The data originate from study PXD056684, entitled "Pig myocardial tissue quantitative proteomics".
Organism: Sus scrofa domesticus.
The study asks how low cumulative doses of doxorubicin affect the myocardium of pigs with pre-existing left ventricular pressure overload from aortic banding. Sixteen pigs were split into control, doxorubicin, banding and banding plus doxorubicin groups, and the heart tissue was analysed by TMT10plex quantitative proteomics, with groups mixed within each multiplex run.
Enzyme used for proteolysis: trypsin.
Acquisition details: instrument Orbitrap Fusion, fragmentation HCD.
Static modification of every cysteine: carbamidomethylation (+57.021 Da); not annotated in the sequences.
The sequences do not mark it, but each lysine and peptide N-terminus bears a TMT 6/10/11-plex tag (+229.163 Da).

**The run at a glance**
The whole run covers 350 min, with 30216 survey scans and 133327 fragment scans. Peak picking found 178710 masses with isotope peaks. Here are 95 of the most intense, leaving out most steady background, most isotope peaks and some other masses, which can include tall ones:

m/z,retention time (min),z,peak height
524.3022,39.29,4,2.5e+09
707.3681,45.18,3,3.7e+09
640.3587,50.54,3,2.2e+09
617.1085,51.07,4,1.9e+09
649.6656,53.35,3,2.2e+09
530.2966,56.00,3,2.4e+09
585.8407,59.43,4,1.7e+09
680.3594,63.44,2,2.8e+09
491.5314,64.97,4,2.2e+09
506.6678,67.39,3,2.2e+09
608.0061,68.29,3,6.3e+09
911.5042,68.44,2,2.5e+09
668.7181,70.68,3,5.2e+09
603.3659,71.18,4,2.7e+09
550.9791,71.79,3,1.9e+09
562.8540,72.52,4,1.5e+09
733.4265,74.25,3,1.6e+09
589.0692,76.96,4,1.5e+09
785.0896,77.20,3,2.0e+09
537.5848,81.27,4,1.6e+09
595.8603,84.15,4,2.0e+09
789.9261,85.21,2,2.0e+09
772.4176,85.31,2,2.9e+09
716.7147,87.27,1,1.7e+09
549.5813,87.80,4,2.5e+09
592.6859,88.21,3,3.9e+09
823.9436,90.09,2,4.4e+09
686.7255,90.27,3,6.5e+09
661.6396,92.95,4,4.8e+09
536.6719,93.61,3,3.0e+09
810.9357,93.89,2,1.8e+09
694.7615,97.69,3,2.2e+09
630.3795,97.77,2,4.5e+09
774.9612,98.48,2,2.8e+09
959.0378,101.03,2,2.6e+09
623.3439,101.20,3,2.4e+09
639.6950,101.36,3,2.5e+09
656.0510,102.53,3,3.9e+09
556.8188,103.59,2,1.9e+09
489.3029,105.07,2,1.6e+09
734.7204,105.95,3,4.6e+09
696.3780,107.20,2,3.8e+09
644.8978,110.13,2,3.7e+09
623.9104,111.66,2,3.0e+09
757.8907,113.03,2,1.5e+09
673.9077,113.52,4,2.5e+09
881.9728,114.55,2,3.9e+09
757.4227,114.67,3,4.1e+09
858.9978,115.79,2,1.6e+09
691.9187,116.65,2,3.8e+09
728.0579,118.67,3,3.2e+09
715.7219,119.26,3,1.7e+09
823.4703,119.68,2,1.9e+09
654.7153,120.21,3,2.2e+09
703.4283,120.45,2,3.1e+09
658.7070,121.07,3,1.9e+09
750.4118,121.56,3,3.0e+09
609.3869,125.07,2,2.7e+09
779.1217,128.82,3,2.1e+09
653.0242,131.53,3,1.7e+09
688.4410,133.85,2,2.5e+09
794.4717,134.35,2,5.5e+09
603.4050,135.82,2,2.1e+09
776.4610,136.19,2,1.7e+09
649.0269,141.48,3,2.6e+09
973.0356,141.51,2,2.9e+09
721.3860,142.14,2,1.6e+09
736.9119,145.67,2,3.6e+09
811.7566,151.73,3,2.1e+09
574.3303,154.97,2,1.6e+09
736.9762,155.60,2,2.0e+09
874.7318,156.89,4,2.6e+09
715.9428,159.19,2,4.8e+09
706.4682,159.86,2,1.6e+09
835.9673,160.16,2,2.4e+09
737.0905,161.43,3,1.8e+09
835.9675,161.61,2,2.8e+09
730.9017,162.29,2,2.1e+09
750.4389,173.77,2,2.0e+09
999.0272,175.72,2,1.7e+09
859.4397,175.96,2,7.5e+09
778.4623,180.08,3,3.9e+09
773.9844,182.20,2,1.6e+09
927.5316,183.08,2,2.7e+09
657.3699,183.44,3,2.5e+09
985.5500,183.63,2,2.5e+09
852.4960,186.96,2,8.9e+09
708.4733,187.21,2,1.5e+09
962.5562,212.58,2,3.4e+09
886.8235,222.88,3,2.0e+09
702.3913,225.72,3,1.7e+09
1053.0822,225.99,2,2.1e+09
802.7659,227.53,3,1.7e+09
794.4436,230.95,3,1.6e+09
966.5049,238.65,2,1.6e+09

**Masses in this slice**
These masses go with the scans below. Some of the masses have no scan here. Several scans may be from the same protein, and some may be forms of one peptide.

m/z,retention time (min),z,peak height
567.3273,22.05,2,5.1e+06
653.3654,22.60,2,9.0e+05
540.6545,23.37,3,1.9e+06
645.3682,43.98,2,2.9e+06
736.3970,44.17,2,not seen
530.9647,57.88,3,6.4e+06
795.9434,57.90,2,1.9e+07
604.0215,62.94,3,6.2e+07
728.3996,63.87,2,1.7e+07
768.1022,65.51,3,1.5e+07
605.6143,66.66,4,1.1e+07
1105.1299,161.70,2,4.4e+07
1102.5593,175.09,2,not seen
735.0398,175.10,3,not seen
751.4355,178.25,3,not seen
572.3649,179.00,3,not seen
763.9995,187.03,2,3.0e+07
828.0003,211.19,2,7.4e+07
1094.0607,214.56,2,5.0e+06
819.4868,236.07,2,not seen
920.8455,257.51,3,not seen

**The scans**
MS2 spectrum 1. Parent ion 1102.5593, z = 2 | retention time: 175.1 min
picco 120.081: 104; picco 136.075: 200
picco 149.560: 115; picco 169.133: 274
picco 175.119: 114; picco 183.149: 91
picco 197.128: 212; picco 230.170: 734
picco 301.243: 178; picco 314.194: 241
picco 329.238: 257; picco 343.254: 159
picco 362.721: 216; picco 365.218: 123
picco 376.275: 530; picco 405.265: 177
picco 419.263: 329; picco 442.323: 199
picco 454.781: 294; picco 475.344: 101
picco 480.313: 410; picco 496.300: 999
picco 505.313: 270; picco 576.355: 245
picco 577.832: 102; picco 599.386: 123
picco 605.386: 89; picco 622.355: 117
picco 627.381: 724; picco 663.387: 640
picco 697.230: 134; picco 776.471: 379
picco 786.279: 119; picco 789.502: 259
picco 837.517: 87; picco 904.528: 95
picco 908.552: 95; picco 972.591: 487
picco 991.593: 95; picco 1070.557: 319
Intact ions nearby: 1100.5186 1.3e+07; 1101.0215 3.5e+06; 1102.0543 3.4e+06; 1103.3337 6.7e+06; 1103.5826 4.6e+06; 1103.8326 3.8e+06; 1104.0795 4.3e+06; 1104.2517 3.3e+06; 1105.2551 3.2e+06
Candidates:
#1 VLYSNM[Oxidation]LGEENAYLWR isolated at M+1 (prob. 0.55)
#2 none of these (prob. 0.45)
Ions assigned: 136.075 = imm(Y) | 175.119 = y1 | 230.170 = whole tag | 301.243 = a1 | 329.238 = b1 | 442.323 = b2 | 605.386 = b3

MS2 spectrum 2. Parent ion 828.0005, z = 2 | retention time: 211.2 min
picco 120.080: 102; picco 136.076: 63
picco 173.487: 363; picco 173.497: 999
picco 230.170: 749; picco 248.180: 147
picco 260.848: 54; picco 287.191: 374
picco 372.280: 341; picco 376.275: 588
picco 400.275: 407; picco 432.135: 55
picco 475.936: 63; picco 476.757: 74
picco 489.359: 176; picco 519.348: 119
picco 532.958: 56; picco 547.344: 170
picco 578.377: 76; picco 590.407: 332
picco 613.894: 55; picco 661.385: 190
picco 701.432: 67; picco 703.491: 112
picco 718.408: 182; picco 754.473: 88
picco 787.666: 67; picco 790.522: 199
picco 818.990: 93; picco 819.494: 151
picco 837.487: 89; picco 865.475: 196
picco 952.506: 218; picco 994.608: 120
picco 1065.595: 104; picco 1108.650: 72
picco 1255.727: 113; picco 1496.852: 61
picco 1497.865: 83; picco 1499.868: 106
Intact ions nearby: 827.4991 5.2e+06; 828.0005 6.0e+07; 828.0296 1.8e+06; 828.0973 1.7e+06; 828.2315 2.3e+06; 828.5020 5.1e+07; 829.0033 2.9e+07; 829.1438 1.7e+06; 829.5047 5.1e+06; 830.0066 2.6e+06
Candidates:
#1 GIFNGFSITLK (prob. 0.99)
Ions assigned: 120.080 = imm(F) | 230.170 = whole tag | 287.191 = b1 | 372.280 = a2 | 376.275 = y1 | 400.275 = b2 | 489.359 = y2 | 519.348 = a3 | 547.344 = b3 | 590.407 = y3 | 661.385 = b4 | 703.491 = y4 | 718.408 = b5 | 790.522 = y5 | 818.990 = p-H2O++ | 819.494 = p-NH3++ | 837.487 = a6 | 865.475 = b6 | 952.506 = b7 | 994.608 = y7 | 1065.595 = b8 | 1108.650 = y8 | 1255.727 = y9

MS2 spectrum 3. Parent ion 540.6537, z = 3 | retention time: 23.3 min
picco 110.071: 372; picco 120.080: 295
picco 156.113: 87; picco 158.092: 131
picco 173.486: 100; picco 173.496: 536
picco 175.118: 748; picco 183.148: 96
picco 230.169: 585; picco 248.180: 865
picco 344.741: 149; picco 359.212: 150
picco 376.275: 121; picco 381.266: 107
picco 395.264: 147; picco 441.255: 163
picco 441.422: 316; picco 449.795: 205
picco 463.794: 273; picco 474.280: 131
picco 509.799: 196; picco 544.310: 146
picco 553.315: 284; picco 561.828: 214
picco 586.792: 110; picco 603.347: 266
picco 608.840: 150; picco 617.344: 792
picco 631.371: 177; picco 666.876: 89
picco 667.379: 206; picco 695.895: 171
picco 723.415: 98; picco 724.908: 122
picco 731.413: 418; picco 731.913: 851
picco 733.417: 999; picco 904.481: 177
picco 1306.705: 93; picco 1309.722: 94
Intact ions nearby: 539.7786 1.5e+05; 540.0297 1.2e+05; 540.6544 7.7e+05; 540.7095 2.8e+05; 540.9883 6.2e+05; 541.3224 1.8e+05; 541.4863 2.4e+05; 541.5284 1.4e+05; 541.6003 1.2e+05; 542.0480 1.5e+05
Candidates:
#1 EKGSSASQVLR (prob. 0.99)
Ions assigned: 158.092 = y1-NH3 | 175.118 = y1 | 230.169 = whole tag | 359.212 = b1 | 474.280 = b5++ | 509.799 = b6++ | 544.310 = b7-H2O++ | 553.315 = b7++ | 617.344 = b8++ | 631.371 = y10++ | 666.876 = b9++ | 723.415 = b10++ | 904.481 = y9

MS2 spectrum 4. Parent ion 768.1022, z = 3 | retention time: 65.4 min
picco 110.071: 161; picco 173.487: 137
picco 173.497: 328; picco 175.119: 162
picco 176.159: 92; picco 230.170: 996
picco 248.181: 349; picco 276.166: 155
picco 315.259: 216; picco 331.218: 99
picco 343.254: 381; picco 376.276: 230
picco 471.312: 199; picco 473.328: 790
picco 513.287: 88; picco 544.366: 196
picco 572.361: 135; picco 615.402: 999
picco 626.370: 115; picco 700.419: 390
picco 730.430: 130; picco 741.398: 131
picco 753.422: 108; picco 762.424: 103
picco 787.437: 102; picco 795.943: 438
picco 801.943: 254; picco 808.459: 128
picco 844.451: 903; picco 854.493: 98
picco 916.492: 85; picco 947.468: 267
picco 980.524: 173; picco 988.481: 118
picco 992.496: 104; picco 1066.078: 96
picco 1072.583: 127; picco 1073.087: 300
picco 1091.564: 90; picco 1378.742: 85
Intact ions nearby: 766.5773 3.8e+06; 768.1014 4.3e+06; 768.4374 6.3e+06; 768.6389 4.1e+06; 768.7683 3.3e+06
Candidates:
#1 IQTQPGYANTLRDAAPK (prob. 0.99)
Ions assigned: 230.170 = whole tag | 315.259 = a1 | 343.254 = b1 | 376.276 = y1 | 471.312 = b2 | 473.328 = y2 | 544.366 = y3 | 572.361 = b3 | 615.402 = y4 | 700.419 = b4 | 730.430 = y5 | 753.422 = y12++ | 762.424 = p-NH3+++ | 801.943 = y13++ | 844.451 = b13++ | 854.493 = b6 | 916.492 = y15++ | 980.524 = y16++

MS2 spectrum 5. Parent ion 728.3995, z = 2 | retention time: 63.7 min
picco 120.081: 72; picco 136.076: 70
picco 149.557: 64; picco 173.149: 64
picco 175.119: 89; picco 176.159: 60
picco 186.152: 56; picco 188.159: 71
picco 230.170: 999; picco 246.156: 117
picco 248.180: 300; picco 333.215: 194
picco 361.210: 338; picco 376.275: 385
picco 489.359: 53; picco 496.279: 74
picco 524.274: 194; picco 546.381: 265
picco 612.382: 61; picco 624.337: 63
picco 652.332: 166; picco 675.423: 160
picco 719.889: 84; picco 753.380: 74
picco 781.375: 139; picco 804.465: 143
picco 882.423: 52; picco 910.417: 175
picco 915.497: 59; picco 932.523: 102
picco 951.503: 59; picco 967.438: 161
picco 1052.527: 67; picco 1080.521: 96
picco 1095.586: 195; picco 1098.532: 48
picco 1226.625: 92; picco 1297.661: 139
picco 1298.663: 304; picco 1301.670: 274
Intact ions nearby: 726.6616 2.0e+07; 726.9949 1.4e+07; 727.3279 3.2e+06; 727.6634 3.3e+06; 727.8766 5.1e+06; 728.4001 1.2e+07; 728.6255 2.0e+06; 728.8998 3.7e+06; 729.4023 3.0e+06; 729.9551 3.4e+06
Candidates:
#1 MYQEEGLK (prob. 0.99)
Ions assigned: 136.076 = imm(Y) | 230.170 = whole tag | 333.215 = a1 | 361.210 = b1 | 376.275 = y1 | 489.359 = y2 | 496.279 = a2 | 524.274 = b2 | 546.381 = y3 | 624.337 = a3 | 652.332 = b3 | 675.423 = y4 | 719.889 = p-NH3++ | 753.380 = a4 | 781.375 = b4 | 804.465 = y5 | 882.423 = a5 | 910.417 = b5 | 915.497 = y6-NH3 | 932.523 = y6 | 967.438 = b6 | 1052.527 = a7 | 1080.521 = b7 | 1095.586 = y7

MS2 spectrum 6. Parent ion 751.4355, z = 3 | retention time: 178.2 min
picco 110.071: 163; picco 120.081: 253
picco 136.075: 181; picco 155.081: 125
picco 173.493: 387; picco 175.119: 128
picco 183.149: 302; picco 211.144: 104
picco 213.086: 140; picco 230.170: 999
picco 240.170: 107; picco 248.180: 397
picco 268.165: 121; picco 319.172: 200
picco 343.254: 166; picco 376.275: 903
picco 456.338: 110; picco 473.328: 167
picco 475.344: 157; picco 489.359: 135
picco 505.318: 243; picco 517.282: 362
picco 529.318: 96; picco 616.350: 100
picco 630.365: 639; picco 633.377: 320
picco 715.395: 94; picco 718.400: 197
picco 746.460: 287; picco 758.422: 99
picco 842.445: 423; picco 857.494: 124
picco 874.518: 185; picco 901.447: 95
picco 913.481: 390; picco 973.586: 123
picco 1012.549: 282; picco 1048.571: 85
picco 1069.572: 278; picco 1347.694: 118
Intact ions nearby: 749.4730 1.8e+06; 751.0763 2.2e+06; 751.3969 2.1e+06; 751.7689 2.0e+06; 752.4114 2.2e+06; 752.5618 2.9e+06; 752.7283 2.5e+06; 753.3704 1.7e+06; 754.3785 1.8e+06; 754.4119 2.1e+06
Candidates:
#1 SAELPDAVGPIVQLQEK (prob. 0.99)
Ions assigned: 155.081 = internal GP | 183.149 = internal LP-CO | 211.144 = internal LP | 213.086 = internal PD | 230.170 = whole tag | 268.165 = internal GPI | 376.275 = y1 | 505.318 = y2 | 517.282 = b3 | 616.350 = y3-NH3 | 630.365 = b4 | 633.377 = y3 | 746.460 = y4 | 842.445 = b6 | 857.494 = y5-NH3 | 874.518 = y5 | 913.481 = b7 | 973.586 = y6 | 1012.549 = b8 | 1069.572 = b9

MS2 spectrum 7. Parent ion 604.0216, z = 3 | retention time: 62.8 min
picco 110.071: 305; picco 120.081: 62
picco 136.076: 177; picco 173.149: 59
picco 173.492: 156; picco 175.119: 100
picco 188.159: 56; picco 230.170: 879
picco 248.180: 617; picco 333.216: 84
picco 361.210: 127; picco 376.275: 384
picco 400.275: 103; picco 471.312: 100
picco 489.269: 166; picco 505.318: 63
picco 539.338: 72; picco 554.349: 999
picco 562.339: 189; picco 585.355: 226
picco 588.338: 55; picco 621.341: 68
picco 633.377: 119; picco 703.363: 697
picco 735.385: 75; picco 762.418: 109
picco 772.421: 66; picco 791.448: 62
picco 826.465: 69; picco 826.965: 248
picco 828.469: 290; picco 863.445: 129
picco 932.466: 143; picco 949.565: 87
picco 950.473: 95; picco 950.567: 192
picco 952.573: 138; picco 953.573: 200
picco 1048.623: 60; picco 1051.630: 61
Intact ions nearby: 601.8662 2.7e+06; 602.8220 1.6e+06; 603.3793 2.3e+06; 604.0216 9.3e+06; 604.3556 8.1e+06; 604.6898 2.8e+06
Candidates:
#1 MQVDPNKYK (prob. 0.99)
Ions assigned: 136.076 = imm(Y) | 230.170 = whole tag | 333.216 = a1 | 361.210 = b1 | 376.275 = y1 | 489.269 = b2 | 539.338 = y2 | 554.349 = y5++ | 588.338 = b3 | 703.363 = b4

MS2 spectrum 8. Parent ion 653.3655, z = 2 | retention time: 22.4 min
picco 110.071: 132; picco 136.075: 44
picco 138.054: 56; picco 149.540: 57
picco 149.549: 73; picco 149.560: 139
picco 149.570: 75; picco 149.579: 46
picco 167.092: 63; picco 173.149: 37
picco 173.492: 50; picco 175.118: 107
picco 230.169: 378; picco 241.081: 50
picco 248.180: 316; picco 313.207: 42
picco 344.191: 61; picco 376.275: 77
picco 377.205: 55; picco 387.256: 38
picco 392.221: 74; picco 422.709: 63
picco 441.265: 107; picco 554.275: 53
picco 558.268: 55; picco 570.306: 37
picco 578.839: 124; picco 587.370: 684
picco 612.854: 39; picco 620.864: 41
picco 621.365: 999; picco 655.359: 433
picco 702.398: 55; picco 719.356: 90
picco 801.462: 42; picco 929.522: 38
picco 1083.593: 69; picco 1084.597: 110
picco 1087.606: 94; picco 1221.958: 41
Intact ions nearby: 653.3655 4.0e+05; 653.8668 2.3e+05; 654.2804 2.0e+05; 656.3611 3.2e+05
Candidates:
#1 M[Oxidation]QVDPNK (prob. 0.99)
Ions assigned: 230.169 = whole tag | 376.275 = y1 | 377.205 = b1 | 441.265 = b2-CH4SO | 587.370 = y3 | 621.365 = p-CH4SO++ | 655.359 = b4-CH4SO | 702.398 = y4 | 719.356 = b4 | 801.462 = y5 | 929.522 = y6

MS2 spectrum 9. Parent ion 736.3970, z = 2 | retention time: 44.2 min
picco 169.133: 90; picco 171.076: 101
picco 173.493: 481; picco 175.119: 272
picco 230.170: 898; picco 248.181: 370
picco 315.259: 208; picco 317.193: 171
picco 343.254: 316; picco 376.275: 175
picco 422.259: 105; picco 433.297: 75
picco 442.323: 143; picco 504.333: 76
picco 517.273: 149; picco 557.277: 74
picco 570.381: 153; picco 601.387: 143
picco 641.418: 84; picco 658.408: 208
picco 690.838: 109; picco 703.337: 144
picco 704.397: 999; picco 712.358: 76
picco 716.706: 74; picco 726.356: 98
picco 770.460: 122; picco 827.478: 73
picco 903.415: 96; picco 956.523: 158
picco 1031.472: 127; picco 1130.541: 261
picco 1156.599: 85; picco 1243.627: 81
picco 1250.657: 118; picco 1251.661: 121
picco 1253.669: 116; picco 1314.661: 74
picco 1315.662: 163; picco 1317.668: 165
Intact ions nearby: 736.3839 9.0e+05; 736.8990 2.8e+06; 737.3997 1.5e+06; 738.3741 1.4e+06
Candidates:
#1 M[Oxidation]YQEEGLK (prob. 0.60)
#2 none of these (prob. 0.40)
Ions assigned: 230.170 = whole tag | 376.275 = y1 | 658.408 = y4-NH3 | 704.397 = p-CH4SO++
Probable co-eluting peptide: IVQAEGEAEAAR, charge 2, m/z 736.90; its peaks: 175.119 = y1 | 317.193 = y3 | 442.323 = b2 | 517.273 = y5 | 570.381 = b3 | 641.418 = b4 | 703.337 = y7 | 770.460 = b5 | 827.478 = b6 | 903.415 = y9 | 956.523 = b7 | 1031.472 = y10 | 1130.541 = y11 | 1156.599 = b9

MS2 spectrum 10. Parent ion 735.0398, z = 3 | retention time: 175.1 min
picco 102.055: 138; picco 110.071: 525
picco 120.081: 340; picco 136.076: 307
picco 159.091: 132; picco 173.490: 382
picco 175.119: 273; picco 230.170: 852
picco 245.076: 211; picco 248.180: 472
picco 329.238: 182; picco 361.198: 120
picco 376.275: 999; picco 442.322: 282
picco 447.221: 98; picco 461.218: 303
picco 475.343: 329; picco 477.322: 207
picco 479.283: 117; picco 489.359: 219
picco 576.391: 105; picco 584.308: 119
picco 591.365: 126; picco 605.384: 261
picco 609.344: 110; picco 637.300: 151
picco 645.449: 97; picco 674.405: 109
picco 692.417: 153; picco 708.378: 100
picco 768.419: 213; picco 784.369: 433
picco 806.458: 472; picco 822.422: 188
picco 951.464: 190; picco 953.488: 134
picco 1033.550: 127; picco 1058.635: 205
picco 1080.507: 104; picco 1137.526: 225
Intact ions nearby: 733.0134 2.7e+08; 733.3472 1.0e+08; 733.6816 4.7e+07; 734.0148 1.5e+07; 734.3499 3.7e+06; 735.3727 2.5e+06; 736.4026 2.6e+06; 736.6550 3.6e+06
Candidates:
#1 VLYSNM[Oxidation]LGEENAYLWR (prob. 0.99)
Ions assigned: 102.055 = imm(E) | 136.076 = imm(Y) | 159.091 = imm(W) | 175.119 = y1 | 230.170 = whole tag | 329.238 = b1 | 361.198 = y2 | 442.322 = b2 | 605.384 = b3 | 674.405 = b4-H2O | 692.417 = b4 | 708.378 = y5 | 806.458 = b5 | 822.422 = y6 | 951.464 = y7 | 953.488 = b6 | 1080.507 = y8 | 1137.526 = y9

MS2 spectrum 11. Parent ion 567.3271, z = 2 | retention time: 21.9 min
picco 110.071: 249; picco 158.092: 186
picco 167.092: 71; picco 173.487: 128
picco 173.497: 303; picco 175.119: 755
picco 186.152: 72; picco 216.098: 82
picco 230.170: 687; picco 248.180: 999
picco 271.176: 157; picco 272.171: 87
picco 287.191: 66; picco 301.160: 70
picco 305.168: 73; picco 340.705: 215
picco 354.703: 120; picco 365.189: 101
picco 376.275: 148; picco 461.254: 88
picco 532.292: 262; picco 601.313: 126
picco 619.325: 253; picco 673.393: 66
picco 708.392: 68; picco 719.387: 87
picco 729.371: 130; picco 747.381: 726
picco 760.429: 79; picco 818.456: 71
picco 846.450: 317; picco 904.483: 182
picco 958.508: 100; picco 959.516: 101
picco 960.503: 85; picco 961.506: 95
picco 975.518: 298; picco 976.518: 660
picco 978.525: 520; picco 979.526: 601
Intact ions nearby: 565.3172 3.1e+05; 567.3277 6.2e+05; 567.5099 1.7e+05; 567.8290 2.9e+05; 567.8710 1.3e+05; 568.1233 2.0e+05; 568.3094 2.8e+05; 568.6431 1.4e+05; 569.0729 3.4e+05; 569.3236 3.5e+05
Candidates:
#1 GSSASQVLR (prob. 0.99)
Ions assigned: 158.092 = y1-NH3 | 175.119 = y1 | 230.170 = whole tag | 271.176 = y2-NH3 | 287.191 = b1 | 461.254 = b3 | 532.292 = b4 | 601.313 = b5-H2O | 619.325 = b5 | 673.393 = y6 | 719.387 = a6 | 729.371 = b6-H2O | 747.381 = b6 | 760.429 = y7 | 818.456 = a7 | 846.450 = b7

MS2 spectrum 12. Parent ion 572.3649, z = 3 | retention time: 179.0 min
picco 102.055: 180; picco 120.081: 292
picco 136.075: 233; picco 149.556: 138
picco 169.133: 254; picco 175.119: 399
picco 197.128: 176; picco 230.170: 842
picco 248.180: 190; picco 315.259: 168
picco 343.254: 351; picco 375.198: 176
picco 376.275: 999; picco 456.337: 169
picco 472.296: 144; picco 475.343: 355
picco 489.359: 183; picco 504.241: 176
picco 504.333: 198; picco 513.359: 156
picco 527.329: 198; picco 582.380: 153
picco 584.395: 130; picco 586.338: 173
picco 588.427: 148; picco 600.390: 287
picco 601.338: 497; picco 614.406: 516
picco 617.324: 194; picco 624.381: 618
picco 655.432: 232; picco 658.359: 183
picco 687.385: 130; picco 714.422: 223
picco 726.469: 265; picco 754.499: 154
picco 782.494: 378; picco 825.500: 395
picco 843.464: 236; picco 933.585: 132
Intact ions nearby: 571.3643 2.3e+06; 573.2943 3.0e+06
Candidates:
#1 IITGPAPVLPPAALR (prob. 0.99)
Ions assigned: 175.119 = y1 | 230.170 = whole tag | 315.259 = a1 | 343.254 = b1 | 456.337 = b2 | 527.329 = y5 | 614.406 = b4 | 624.381 = y6 | 754.499 = a6 | 782.494 = b6 | 933.585 = y9
Probable co-eluting peptide: IEELEEEIEAER, charge 3, m/z 573.29; its peaks: 375.198 = y3 | 472.296 = b2 | 504.241 = y4 | 601.338 = b3 | 617.324 = y5 | 714.422 = b4 | 843.464 = b5

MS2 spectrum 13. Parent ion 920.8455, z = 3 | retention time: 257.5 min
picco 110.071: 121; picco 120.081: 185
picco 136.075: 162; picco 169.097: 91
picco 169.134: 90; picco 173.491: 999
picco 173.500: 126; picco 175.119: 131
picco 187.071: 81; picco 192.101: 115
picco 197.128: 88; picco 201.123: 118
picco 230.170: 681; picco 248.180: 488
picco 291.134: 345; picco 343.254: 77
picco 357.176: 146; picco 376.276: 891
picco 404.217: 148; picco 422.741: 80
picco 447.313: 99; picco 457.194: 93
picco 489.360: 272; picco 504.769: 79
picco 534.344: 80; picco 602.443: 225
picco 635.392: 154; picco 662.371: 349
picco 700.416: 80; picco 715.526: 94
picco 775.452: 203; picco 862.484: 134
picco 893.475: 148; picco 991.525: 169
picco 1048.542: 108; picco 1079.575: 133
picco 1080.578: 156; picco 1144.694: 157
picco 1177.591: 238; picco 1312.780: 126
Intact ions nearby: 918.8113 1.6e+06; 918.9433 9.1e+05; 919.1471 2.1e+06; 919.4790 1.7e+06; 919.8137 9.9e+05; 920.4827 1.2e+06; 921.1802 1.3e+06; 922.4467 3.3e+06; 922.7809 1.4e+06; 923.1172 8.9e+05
Candidates:
#1 LGFDISEGEVTAPAPATCLILK (prob. 0.99)
Ions assigned: 120.081 = imm(F) | 230.170 = whole tag | 343.254 = b1 | 376.276 = y1 | 489.360 = y2 | 602.443 = y3 | 662.371 = b4 | 715.526 = y4 | 775.452 = b5 | 862.484 = b6 | 991.525 = b7 | 1048.542 = b8 | 1144.694 = y8 | 1177.591 = b9 | 1312.780 = y10

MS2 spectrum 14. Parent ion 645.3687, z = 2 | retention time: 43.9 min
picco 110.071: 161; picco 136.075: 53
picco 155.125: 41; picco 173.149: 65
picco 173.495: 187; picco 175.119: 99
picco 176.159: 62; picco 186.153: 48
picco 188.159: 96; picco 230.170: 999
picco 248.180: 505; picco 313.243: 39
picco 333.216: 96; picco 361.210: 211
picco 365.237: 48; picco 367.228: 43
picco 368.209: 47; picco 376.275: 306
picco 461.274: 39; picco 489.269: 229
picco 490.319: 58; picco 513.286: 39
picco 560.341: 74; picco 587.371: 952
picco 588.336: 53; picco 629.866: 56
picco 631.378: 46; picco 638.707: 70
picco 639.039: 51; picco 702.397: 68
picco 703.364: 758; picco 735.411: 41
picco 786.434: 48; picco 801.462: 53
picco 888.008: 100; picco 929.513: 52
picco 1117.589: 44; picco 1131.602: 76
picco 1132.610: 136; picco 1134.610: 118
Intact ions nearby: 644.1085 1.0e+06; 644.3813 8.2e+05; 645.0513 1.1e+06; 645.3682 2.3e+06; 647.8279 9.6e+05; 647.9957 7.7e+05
Relative to scan 8, this peptide measures about 15.99 Da lighter. The peaks in common include scan 8's y1, y3, y4 and y5. Shifted by that mass: that scan's b1 to 361.210, b4 to 703.364.
Candidates:
#1 MQVDPNK (prob. 0.99)
Ions assigned: 230.170 = whole tag | 333.216 = a1 | 361.210 = b1 | 376.275 = y1 | 461.274 = a2 | 489.269 = b2 | 490.319 = y2 | 560.341 = a3 | 587.371 = y3 | 588.336 = b3 | 702.397 = y4 | 703.364 = b4 | 801.462 = y5

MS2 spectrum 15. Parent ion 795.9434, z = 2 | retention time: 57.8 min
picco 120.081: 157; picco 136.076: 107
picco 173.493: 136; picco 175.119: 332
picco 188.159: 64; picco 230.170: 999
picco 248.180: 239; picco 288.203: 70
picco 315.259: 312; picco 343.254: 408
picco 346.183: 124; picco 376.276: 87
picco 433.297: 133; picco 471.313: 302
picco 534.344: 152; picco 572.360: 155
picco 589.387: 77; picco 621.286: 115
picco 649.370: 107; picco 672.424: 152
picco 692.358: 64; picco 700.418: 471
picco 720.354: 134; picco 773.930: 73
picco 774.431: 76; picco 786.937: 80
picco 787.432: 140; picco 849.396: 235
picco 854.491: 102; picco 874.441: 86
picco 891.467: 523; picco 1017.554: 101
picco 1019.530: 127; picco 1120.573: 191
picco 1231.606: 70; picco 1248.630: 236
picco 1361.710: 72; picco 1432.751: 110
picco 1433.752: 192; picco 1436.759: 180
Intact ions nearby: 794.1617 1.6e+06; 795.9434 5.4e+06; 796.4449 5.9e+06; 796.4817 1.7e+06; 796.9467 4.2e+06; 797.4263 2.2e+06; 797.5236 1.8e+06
Relative to scan 4, this peptide measures about 711.41 Da lighter. Recurring here: that scan's b1, b2, b3, b4 and b6.
Candidates:
#1 IQTQPGYANTLR (prob. 0.99)
Ions assigned: 136.076 = imm(Y) | 175.119 = y1 | 230.170 = whole tag | 288.203 = y2 | 315.259 = a1 | 343.254 = b1 | 471.313 = b2 | 572.360 = b3 | 672.424 = a4 | 700.418 = b4 | 786.937 = p-H2O++ | 787.432 = p-NH3++ | 854.491 = b6 | 874.441 = y8-NH3 | 891.467 = y8 | 1017.554 = b7 | 1019.530 = y9 | 1120.573 = y10 | 1231.606 = y11-NH3 | 1248.630 = y11

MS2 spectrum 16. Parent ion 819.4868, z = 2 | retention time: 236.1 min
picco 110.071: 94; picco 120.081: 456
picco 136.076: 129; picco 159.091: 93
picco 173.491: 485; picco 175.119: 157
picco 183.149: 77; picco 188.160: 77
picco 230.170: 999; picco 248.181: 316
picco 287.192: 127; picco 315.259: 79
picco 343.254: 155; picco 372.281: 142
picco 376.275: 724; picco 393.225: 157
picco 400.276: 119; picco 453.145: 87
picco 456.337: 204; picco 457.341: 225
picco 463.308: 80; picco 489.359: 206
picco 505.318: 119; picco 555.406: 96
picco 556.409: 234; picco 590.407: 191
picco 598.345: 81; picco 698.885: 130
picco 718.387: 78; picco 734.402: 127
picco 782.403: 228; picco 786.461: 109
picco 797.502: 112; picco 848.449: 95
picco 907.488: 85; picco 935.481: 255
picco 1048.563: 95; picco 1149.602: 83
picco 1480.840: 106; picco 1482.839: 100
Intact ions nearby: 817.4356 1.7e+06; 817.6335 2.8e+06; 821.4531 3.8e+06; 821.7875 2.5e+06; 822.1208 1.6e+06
Relative to scan 2, the neutral mass is about 17.03 Da lighter. Recurring here: that scan's b1, b2, y1, y2 and y3. Shifted by that mass: that scan's b6 to 848.449, b7 to 935.481, b8 to 1048.563.
Candidates:
#1 GIFN[Ammonia-loss]GFSITLK (prob. 0.70)
#2 none of these (prob. 0.30)
Ions assigned: 120.081 = imm(F) | 230.170 = whole tag | 287.192 = b1 | 372.281 = a2 | 376.275 = y1 | 400.276 = b2 | 489.359 = y2 | 590.407 = y3 | 848.449 = b6 | 907.488 = a7 | 935.481 = b7 | 1048.563 = b8

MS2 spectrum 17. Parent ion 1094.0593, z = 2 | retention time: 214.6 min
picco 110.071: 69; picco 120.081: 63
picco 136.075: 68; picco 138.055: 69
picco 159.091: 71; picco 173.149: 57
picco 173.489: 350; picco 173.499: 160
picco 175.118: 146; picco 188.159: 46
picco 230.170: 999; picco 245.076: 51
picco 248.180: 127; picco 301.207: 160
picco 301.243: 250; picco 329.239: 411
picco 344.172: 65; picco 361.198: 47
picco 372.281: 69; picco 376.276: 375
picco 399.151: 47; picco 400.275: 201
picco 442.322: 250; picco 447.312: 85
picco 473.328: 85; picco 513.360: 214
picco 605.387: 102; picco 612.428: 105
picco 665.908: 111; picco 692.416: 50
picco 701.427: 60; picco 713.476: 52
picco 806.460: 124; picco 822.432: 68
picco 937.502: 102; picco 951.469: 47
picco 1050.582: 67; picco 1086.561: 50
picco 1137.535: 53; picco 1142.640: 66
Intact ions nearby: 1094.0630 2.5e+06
Relative to scan 10, the neutral mass is about 15.99 Da lighter. The peaks in common include scan 10's b3, b4, b5, y1, y2, y6, y7 and y9. Shifted by that mass: that scan's b6 to 937.502.
Candidates:
#1 VLYSNMLGEENAYLWR (prob. 0.99)
Ions assigned: 136.075 = imm(Y) | 159.091 = imm(W) | 175.118 = y1 | 230.170 = whole tag | 301.243 = a1 | 329.239 = b1 | 344.172 = y2-NH3 | 361.198 = y2 | 442.322 = b2 | 605.387 = b3 | 692.416 = b4 | 806.460 = b5 | 822.432 = y6 | 937.502 = b6 | 951.469 = y7 | 1050.582 = b7 | 1137.535 = y9

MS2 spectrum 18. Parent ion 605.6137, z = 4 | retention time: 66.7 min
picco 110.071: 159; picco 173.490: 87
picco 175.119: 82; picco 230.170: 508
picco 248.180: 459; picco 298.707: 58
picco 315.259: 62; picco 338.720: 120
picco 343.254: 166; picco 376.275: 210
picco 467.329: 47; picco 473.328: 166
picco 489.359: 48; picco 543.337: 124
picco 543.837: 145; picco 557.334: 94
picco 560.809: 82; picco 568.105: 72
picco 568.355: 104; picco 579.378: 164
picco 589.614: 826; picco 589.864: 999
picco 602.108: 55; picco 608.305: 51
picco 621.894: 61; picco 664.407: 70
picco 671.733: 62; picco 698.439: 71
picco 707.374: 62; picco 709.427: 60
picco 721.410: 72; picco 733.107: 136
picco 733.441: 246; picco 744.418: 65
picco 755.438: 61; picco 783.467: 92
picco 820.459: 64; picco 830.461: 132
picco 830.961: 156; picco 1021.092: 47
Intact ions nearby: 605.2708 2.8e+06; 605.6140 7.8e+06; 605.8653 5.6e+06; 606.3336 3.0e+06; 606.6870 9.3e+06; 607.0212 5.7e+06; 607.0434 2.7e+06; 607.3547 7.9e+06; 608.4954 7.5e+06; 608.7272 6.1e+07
Candidates:
#1 LPRPPPPEM[Oxidation]PESLKK (prob. 0.90)
Ions assigned: 230.170 = whole tag | 298.707 = b3++ | 315.259 = a1 | 338.720 = b4-NH3++ | 343.254 = b1 | 376.275 = y1 | 467.329 = y4++ | 557.334 = b8++ | 579.378 = b3-NH3 | 589.614 = p-CH4SO++++ | 589.864 = p-CH4SO++++ isotope

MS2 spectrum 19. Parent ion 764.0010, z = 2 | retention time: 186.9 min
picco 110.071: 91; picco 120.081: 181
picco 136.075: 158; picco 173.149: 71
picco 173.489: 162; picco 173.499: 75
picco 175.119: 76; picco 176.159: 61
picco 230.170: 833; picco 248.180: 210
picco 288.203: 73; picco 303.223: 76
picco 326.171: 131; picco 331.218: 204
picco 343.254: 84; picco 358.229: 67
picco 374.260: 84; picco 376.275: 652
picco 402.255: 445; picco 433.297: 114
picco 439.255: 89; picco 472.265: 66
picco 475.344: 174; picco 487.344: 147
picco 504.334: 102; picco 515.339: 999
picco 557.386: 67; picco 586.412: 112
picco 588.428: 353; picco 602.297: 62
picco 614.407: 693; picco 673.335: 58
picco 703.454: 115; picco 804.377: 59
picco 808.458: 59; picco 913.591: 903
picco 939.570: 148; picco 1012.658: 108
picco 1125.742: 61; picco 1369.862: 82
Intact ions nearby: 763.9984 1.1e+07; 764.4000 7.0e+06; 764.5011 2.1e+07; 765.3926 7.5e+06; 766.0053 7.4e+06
Candidates:
#1 TALVPLDLVK (prob. 0.99)
Ions assigned: 230.170 = whole tag | 303.223 = a1 | 326.171 = internal PLD | 331.218 = b1 | 374.260 = a2 | 376.275 = y1 | 402.255 = b2 | 439.255 = internal PLDL | 475.344 = y2 | 487.344 = a3 | 515.339 = b3 | 586.412 = a4 | 588.428 = y3 | 614.407 = b4 | 703.454 = y4 | 913.591 = y6 | 939.570 = b7 | 1012.658 = y7 | 1125.742 = y8

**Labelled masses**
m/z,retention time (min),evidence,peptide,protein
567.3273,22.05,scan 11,GSSASQVLR,SLC25A3
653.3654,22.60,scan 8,M[Oxidation]QVDPNK,SLC25A3
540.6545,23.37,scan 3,EKGSSASQVLR,SLC25A3
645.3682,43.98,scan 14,MQVDPNK,SLC25A3
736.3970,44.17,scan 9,M[Oxidation]YQEEGLK (uncertain),"SLC25A3, if the peptide is right"
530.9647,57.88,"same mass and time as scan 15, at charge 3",IQTQPGYANTLR,SLC25A3
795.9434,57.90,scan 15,IQTQPGYANTLR,SLC25A3
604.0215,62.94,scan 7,MQVDPNKYK,SLC25A3
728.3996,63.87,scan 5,MYQEEGLK,SLC25A3
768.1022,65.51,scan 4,IQTQPGYANTLRDAAPK,SLC25A3
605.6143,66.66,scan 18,LPRPPPPEM[Oxidation]PESLKK,SLC25A3
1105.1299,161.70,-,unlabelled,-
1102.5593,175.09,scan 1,VLYSNM[Oxidation]LGEENAYLWR isolated at M+1 (uncertain),"SLC25A3, if the peptide is right"
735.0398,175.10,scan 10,VLYSNM[Oxidation]LGEENAYLWR,SLC25A3
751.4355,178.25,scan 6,SAELPDAVGPIVQLQEK,QKI
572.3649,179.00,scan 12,IITGPAPVLPPAALR,QKI
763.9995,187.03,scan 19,TALVPLDLVK,SLC25A3
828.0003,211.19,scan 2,GIFNGFSITLK,SLC25A3
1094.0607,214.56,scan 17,VLYSNMLGEENAYLWR,SLC25A3
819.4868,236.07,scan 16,GIFN[Ammonia-loss]GFSITLK (uncertain),"SLC25A3, if the peptide is right"
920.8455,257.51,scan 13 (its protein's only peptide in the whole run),LGFDISEGEVTAPAPATCLILK,Phospholysine phosphohistidine inorganic pyrophosphate phosphatase (A0A4X1VB67) (rests on one peptide)

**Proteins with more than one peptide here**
- Scans 2, 3, 4, 5, 7, 8, 10, 11, 14, 15, 17, 18 and 19: 11 peptides of Solute carrier family 25 member 3 (SLC25A3, A0A287BGP7). These scans cover residues 126-135, 138-157, 191-206, 235-259, 339-349 and 393-407 of its 413 residues. Scans 1, 9 and 16 may belong here too.
- Scans 6 and 12: 2 peptides of KH domain-containing RNA-binding protein QKI (QKI, Q5W9D5). These scans cover residues 69-85 and 228-242 of its 341 residues.